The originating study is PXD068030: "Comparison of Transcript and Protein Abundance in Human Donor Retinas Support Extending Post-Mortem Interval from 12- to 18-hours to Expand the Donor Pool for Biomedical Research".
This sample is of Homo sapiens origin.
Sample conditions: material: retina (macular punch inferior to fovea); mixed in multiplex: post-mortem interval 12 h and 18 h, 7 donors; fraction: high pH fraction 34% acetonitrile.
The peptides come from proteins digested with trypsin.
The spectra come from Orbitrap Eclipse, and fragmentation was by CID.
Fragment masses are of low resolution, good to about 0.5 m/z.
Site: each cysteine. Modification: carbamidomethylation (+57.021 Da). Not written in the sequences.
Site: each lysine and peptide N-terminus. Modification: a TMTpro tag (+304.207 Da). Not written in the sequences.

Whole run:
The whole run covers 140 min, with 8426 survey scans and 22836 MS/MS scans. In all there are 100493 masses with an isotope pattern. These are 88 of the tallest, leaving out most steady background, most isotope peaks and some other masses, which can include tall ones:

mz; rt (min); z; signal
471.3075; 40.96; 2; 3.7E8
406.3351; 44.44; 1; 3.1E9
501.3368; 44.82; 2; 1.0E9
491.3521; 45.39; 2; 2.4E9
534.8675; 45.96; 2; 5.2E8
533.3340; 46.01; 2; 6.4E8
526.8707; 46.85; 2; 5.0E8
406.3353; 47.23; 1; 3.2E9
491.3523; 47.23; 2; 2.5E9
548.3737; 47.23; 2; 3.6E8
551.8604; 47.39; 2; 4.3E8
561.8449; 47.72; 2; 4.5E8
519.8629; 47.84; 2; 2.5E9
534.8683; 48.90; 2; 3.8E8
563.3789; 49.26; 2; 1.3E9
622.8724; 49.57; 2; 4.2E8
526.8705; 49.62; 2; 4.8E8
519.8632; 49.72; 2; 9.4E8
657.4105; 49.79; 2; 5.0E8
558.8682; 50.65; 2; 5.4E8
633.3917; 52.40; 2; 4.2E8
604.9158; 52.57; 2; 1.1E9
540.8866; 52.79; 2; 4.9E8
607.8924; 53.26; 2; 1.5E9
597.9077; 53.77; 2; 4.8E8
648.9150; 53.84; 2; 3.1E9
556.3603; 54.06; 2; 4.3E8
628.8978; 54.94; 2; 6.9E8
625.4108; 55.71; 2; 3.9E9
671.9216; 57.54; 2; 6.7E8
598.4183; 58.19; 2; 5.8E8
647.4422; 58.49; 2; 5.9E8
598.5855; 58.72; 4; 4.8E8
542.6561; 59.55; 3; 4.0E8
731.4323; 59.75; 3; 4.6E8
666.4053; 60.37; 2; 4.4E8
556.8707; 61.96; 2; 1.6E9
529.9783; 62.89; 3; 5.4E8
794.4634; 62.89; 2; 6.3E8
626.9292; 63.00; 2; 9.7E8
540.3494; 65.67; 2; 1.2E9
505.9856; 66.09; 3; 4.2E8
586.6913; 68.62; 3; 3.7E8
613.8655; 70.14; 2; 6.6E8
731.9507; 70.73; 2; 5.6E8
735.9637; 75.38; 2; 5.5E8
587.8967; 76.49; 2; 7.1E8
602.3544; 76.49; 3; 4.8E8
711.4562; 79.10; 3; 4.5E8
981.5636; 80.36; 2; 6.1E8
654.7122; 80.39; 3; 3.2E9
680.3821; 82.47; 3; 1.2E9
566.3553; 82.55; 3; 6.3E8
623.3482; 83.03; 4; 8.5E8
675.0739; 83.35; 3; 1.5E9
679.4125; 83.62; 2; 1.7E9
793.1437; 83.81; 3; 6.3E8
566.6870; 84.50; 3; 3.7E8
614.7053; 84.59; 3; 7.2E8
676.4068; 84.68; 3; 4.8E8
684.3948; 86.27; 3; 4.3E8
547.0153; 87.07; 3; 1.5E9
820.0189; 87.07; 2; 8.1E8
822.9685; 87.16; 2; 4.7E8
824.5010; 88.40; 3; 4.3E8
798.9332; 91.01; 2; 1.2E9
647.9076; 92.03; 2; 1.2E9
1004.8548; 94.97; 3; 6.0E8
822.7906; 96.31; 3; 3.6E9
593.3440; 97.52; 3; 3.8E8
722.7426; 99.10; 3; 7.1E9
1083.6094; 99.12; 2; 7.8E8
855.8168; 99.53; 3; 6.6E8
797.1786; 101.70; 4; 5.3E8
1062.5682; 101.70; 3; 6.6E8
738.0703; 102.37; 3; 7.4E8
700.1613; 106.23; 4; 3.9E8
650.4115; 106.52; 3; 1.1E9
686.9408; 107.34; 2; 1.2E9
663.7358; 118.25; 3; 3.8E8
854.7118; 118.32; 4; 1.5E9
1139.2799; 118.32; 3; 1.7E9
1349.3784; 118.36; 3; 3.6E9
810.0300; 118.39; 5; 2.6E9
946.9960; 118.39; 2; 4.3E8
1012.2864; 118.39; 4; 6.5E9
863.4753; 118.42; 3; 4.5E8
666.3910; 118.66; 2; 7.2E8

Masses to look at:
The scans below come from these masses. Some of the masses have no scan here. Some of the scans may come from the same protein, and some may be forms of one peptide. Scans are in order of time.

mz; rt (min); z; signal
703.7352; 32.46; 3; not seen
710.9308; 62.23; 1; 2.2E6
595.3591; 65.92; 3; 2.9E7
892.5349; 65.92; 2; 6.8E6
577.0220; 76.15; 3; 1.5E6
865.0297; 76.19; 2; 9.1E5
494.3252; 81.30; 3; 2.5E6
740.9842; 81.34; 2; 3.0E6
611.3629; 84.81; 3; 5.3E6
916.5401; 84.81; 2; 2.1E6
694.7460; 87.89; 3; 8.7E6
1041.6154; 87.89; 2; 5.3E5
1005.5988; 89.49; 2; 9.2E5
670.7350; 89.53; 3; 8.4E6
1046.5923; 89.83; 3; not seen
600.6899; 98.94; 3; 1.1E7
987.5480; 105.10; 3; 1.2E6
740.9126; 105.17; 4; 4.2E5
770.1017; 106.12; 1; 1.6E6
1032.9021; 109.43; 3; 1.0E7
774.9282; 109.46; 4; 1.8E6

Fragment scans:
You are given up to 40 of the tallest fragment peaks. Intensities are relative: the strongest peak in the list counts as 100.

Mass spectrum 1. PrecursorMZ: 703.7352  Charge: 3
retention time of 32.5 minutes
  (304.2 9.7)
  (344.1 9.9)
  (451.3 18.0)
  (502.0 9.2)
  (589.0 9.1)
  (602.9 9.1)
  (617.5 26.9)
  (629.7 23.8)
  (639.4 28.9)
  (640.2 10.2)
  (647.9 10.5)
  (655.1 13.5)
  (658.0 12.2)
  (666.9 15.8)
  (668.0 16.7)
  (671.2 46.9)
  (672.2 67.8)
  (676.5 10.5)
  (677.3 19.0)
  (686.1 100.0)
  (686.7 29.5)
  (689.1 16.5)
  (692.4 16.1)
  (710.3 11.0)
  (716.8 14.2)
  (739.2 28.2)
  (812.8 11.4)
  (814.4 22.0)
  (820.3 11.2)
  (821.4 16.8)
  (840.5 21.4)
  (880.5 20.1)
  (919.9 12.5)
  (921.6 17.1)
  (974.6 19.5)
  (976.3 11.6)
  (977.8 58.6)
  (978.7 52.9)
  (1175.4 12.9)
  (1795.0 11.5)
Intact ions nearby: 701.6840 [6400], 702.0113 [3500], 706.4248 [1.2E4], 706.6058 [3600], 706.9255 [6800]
Ranked matches: no peptide assigned

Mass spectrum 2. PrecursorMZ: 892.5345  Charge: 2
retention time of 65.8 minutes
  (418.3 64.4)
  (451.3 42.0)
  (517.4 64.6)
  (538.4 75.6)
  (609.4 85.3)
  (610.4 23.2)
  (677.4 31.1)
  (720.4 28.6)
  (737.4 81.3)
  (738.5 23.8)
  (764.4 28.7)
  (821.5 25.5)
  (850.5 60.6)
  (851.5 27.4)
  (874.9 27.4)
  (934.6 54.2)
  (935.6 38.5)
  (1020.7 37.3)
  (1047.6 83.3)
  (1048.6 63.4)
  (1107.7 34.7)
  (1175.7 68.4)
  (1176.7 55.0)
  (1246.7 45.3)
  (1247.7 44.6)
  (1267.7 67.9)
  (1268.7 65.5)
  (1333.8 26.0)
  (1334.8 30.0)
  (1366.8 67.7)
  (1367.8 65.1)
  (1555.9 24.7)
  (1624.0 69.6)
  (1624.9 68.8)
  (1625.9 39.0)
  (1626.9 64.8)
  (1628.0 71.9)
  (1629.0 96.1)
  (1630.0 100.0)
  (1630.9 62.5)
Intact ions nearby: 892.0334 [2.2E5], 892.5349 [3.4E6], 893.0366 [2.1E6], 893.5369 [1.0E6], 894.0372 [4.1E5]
Ranked matches:
1. LVCSGLLQASK (prob. 99%)
Protein: Prenylcysteine oxidase 1 (PCYOX1, Q9UHG3)
Assigned peaks: y1 at 451.3; y2 at 538.4; y3 at 609.4; y4 at 737.4; y5 at 850.5; y7 at 1020.7; y8 at 1107.7; y9 at 1267.7; y10 at 1366.8; b1 at 418.3; b2 at 517.4; b3 at 677.4; b4 at 764.4; b5 at 821.5; b6 at 934.6; b7 at 1047.6; b8 at 1175.7; b9 at 1246.7; b10 at 1333.8; y4-NH3 at 720.4; y3 M+1 at 610.4; y4 M+1 at 738.5; y5 M+1 at 851.5; b6 M+1 at 935.6; b7 M+1 at 1048.6; b8 M+1 at 1176.7; b9 M+1 at 1247.7; y9 M+1 at 1268.7; y10 M+1 at 1367.8

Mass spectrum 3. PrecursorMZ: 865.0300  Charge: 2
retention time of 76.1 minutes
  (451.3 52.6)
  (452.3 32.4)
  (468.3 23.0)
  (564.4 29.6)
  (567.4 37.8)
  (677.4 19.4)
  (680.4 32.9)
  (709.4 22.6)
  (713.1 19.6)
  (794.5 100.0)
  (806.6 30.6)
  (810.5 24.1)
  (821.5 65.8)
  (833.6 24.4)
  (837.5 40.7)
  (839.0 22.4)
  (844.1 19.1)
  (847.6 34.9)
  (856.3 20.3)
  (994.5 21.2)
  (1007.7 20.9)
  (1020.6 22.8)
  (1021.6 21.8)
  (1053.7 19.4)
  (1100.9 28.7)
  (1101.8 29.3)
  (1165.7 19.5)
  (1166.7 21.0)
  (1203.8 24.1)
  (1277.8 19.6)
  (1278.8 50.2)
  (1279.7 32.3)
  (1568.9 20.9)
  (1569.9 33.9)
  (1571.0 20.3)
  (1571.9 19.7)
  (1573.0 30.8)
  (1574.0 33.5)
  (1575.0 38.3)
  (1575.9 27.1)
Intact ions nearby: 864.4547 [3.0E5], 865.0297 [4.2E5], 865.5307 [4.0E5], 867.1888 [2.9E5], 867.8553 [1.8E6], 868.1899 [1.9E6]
Ranked matches:
1. FGSITNQLLK (prob. 99%)
Protein: Nesprin-1 (SYNE1, Q8NF91)
Assigned peaks: y1 at 451.3; y2 at 564.4; y3 at 677.4; y6 at 1020.6; y7²⁺ at 567.4; y9 at 1277.8; b4 at 709.4; b5 at 810.5; b8 at 1165.7; b9 at 1278.8; p-H2O²⁺ at 856.3; b9 M+1 at 1279.7

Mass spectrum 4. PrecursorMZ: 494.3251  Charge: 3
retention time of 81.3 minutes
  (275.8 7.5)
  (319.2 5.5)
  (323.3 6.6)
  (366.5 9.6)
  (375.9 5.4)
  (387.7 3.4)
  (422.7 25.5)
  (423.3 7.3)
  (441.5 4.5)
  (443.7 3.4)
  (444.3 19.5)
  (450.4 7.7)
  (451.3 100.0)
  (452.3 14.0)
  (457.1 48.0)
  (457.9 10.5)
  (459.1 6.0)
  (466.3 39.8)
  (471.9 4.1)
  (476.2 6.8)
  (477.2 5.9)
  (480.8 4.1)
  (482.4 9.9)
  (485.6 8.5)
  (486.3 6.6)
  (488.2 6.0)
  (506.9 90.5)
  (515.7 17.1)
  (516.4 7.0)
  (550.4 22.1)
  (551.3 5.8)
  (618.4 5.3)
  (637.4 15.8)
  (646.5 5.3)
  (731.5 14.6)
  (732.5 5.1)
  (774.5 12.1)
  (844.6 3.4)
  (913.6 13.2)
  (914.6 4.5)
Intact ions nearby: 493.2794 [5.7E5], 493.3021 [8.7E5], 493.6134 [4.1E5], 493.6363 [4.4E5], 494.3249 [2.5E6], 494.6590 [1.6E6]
Ranked matches:
1. LEALLSVK (prob. 99%)
Protein: Nesprin-1 (SYNE1, Q8NF91)
Assigned peaks: y1 at 451.3; y2 at 550.4; y2²⁺ at 275.8; y3 at 637.4; y3²⁺ at 319.2; y4²⁺ at 375.9; b3 at 618.4; b4 at 731.5; b4²⁺ at 366.5; b5 at 844.6; b5²⁺ at 422.7; b6²⁺ at 466.3; b7²⁺ at 515.7; b6-H2O at 913.6; b6-H2O²⁺ at 457.1; b7-H2O²⁺ at 506.9; y1 M+1 at 452.3; y2 M+1 at 551.3; b6-H2O M+1 at 914.6

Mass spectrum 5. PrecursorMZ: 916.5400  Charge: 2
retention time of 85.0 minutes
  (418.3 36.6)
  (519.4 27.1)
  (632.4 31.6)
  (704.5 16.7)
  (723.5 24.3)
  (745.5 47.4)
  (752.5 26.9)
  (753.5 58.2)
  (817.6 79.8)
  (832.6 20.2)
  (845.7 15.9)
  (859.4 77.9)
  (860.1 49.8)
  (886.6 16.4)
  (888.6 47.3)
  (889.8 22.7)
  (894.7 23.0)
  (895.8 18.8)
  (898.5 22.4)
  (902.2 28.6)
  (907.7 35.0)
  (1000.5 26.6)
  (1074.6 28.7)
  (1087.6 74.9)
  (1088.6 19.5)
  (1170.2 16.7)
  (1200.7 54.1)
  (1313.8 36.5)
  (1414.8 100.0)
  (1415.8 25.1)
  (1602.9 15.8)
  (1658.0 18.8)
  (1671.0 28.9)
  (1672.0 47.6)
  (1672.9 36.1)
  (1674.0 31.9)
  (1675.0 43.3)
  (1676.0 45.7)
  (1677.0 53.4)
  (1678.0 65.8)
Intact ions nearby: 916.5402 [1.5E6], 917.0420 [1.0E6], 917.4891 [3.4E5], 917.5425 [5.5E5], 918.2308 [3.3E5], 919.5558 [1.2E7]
Ranked matches:
1. LTLLSNQWQGVIR (prob. 99%)
Protein: Nesprin-1 (SYNE1, Q8NF91)
Assigned peaks: y7 at 886.6; y8 at 1000.5; y9 at 1087.6; y10 at 1200.7; y11 at 1313.8; y12 at 1414.8; b1 at 418.3; b2 at 519.4; b3 at 632.4; b4 at 745.5; b5 at 832.6; b7 at 1074.6; b12 at 1658.0; p-H2O²⁺ at 907.7; y9 M+1 at 1088.6; y12 M+1 at 1415.8

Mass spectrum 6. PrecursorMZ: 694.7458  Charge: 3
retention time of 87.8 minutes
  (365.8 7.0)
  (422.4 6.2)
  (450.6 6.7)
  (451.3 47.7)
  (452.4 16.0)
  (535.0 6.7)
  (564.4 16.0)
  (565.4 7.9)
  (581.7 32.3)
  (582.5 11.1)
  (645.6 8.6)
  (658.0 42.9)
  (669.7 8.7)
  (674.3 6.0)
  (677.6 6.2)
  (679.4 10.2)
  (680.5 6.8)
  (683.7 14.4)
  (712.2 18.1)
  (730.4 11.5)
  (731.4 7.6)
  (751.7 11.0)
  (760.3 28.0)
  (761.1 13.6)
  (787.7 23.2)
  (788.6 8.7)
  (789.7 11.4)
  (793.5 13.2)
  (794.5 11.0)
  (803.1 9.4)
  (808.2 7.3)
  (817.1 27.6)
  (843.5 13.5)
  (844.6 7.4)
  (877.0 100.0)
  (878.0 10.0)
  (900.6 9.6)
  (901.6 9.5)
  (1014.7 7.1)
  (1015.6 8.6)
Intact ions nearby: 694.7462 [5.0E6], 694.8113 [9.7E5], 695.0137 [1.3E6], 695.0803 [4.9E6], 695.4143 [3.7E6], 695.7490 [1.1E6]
Ranked matches:
1. LQQILNFQNDLK (prob. 99%)
Protein: Nesprin-1 (SYNE1, Q8NF91)
Assigned peaks: y1 at 451.3; y2 at 564.4; y3 at 679.4; y4 at 793.5; y6²⁺ at 535.0; b3 at 674.3; b5 at 900.6; b6 at 1014.7; b7²⁺ at 581.7; b8²⁺ at 645.6; y1 M+1 at 452.4; y2 M+1 at 565.4

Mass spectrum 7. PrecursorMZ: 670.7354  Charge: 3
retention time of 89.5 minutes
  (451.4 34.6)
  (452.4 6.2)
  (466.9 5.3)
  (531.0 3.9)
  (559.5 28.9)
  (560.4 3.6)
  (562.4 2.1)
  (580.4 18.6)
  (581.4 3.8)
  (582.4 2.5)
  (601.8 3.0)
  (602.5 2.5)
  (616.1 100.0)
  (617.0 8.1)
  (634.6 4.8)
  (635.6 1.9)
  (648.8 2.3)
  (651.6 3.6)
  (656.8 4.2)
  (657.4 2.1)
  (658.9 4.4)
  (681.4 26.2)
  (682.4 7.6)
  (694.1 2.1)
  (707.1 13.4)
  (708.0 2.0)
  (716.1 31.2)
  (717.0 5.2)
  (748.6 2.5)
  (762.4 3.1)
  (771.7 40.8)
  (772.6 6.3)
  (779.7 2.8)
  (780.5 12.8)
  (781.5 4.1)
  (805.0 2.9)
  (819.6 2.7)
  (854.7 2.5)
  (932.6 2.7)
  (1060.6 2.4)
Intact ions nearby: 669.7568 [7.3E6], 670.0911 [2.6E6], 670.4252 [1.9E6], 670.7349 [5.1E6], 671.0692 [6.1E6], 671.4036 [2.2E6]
Ranked matches:
1. SWQILQGLVTEK (prob. 99%)
Protein: Nesprin-1 (SYNE1, Q8NF91)
Assigned peaks: y1 at 451.4; y2 at 580.4; y3 at 681.4; y4 at 780.5; b4 at 819.6; b5 at 932.6; b6 at 1060.6; b7²⁺ at 559.5; b8²⁺ at 616.1; b10²⁺ at 716.1; y2-H2O at 562.4; b10-H2O²⁺ at 707.1; b11-H2O²⁺ at 771.7; y1 M+1 at 452.4; y2 M+1 at 581.4; y3 M+1 at 682.4; y4 M+1 at 781.5

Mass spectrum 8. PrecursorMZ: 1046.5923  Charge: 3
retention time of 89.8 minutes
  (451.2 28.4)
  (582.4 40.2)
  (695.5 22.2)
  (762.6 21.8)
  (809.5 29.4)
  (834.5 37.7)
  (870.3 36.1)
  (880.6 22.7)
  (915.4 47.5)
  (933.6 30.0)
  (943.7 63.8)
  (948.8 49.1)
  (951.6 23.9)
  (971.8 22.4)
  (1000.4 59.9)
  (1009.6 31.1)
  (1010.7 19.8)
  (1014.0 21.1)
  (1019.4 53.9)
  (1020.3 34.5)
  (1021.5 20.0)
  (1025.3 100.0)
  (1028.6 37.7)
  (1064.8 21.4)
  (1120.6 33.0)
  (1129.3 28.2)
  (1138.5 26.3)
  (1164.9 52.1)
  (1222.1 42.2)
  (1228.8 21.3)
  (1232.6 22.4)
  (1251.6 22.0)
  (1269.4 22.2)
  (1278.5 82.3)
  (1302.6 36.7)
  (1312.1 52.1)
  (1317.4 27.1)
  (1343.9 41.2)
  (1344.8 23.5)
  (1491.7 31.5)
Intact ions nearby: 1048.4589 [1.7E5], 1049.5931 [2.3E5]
Ranked matches:
1. TLKPGTM[Oxidation]SVQAFLEEANLMK as its M+1 isotope (prob. 98%)
Protein: Tyrosine-protein kinase Lyn (LYN, P07948)
Assigned peaks: y1 at 451.2; y2 at 582.4; y3 at 695.5; y4 at 809.5; y5 at 880.6; y6 at 1009.6; y7 at 1138.5; y8 at 1251.6; b3 at 951.6; b10²⁺ at 834.5; b11²⁺ at 870.3; b12²⁺ at 943.7; b13²⁺ at 1000.4; b14²⁺ at 1064.8; b15²⁺ at 1129.3; b16²⁺ at 1164.9; b17²⁺ at 1222.1; b18²⁺ at 1278.5; b19²⁺ at 1343.9; b3-H2O at 933.6; b18-H2O²⁺ at 1269.4; y6 M+1 at 1010.7

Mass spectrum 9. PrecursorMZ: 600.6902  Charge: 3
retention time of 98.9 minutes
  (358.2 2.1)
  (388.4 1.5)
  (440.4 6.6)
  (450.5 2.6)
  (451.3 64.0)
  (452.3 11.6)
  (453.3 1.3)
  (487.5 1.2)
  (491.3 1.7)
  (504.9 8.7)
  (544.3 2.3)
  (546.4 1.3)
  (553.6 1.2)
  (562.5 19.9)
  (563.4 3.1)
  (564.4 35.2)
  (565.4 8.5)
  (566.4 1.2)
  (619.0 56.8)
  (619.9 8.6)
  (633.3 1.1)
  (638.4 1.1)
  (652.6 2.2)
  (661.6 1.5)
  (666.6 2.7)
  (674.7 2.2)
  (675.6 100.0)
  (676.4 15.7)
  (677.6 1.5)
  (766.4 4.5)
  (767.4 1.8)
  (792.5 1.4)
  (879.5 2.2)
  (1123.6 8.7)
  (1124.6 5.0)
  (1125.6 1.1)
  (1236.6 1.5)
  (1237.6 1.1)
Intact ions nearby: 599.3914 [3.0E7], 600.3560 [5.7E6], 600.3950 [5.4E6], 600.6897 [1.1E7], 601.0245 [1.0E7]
Ranked matches:
1. WFQLEDLIK (prob. 99%)
Protein: Nesprin-1 (SYNE1, Q8NF91)
Assigned peaks: y1 at 451.3; y2 at 564.4; y4 at 792.5; b1 at 491.3; b2 at 638.4; b3 at 766.4; b4 at 879.5; b4²⁺ at 440.4; b5²⁺ at 504.9; b6 at 1123.6; b6²⁺ at 562.5; b7 at 1236.6; b7²⁺ at 619.0; b8²⁺ at 675.6; b8-H2O²⁺ at 666.6; y1 M+1 at 452.3; y2 M+1 at 565.4; b3 M+1 at 767.4; b6 M+1 at 1124.6; b7 M+1 at 1237.6

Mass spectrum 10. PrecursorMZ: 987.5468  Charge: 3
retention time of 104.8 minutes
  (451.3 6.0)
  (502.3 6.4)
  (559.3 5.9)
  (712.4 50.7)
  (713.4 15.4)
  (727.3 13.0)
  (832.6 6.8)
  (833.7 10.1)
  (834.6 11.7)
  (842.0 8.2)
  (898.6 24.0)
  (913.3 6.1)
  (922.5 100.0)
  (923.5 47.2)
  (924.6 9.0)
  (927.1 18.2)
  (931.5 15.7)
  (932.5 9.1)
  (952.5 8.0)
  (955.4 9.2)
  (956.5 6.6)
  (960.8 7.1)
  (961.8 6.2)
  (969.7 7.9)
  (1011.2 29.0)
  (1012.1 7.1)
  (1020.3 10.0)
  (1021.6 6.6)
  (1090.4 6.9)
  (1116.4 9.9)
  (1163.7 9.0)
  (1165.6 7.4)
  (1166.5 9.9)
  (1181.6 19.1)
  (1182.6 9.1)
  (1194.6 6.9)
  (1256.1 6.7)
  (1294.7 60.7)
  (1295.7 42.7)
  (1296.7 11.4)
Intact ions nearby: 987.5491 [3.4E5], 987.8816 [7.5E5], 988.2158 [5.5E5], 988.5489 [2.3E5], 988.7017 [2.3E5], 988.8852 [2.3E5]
Ranked matches:
1. WLVEVSYLPM[Oxidation]SGLGSVPIPLQQAR (prob. 90%)
Protein: Nesprin-1 (SYNE1, Q8NF91)
Assigned peaks: y4 at 502.3; y6 at 712.4; y8 at 922.5; y9 at 1021.6; y11 at 1165.6; b5 at 931.5; b7 at 1181.6; b8 at 1294.7; b12²⁺ at 842.0; b13²⁺ at 898.6; b14²⁺ at 927.1; b16²⁺ at 1020.3; b7-H2O at 1163.7; b16-H2O²⁺ at 1011.2; y6 M+1 at 713.4; y8 M+1 at 923.5; b5 M+1 at 932.5; b7 M+1 at 1182.6; b8 M+1 at 1295.7

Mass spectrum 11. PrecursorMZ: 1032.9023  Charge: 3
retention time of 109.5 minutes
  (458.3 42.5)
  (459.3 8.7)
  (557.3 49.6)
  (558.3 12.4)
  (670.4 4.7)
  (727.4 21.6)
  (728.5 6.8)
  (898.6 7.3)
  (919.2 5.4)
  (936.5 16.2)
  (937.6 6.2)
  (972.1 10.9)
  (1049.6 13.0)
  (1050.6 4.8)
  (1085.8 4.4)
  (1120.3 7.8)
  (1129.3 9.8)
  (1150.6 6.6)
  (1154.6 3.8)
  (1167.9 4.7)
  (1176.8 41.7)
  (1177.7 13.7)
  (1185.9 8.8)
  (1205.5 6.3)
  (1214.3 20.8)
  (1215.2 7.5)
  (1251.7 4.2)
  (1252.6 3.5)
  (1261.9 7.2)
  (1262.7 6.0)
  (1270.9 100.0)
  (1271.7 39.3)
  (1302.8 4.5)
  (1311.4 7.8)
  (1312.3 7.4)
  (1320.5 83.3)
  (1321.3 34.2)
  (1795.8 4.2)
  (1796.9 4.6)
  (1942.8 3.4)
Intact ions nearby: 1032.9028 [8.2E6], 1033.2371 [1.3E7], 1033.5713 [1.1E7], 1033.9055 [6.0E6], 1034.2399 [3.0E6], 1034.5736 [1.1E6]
Ranked matches:
1. FGLNTVLTTDNSDLFINSIGIVPSVR (prob. 90%)
Protein: Prenylcysteine oxidase 1 (PCYOX1, Q9UHG3)
Assigned peaks: y4 at 458.3; y5 at 557.3; y6 at 670.4; y7 at 727.4; y11 at 1154.6; b6 at 936.5; b7 at 1049.6; b8 at 1150.6; b9 at 1251.7; b14 at 1795.8; b14²⁺ at 898.6; b15²⁺ at 972.1; b17²⁺ at 1085.8; b18²⁺ at 1129.3; b19²⁺ at 1185.9; b20²⁺ at 1214.3; b21²⁺ at 1270.9; b22²⁺ at 1320.5; b18-H2O²⁺ at 1120.3; b19-H2O²⁺ at 1176.8; b21-H2O²⁺ at 1261.9; y4 M+1 at 459.3; y5 M+1 at 558.3; y7 M+1 at 728.5; b6 M+1 at 937.6; b7 M+1 at 1050.6; b9 M+1 at 1252.6; b14 M+1 at 1796.9

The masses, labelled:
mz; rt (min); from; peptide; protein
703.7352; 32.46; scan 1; unlabelled; -
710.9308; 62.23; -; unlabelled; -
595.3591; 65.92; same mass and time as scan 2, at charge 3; LVCSGLLQASK; PCYOX1
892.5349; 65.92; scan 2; LVCSGLLQASK; PCYOX1
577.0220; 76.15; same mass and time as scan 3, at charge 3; FGSITNQLLK; SYNE1
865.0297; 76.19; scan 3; FGSITNQLLK; SYNE1
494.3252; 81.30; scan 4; LEALLSVK; SYNE1
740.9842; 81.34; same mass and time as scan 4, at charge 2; LEALLSVK; SYNE1
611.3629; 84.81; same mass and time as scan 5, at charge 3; LTLLSNQWQGVIR; SYNE1
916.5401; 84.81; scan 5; LTLLSNQWQGVIR; SYNE1
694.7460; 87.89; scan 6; LQQILNFQNDLK; SYNE1
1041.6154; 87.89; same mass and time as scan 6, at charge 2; LQQILNFQNDLK; SYNE1
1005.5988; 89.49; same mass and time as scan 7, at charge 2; SWQILQGLVTEK; SYNE1
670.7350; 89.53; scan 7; SWQILQGLVTEK; SYNE1
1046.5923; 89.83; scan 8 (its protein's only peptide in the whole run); TLKPGTM[Oxidation]SVQAFLEEANLMK as its M+1 isotope; LYN (rests on one peptide)
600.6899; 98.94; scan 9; WFQLEDLIK; SYNE1
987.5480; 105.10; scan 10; WLVEVSYLPM[Oxidation]SGLGSVPIPLQQAR; SYNE1
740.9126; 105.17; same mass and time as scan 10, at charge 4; WLVEVSYLPM[Oxidation]SGLGSVPIPLQQAR; SYNE1
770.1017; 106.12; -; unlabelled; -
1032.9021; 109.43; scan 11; FGLNTVLTTDNSDLFINSIGIVPSVR; PCYOX1
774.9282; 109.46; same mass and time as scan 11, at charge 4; FGLNTVLTTDNSDLFINSIGIVPSVR; PCYOX1

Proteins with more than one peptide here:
- Scans 2 and 11: 2 peptides of Prenylcysteine oxidase 1 (PCYOX1, Q9UHG3). These scans cover residues 256-266 and 365-390 of its 505 residues.
- Scans 3, 4, 5, 6, 7, 9 and 10: 7 peptides of Nesprin-1 (SYNE1, Q8NF91). These scans cover residues 3323-3330, 4325-4333, 6483-6494, 7002-7013, 7190-7199, 7537-7549 and 7578-7601 of its 8797 residues.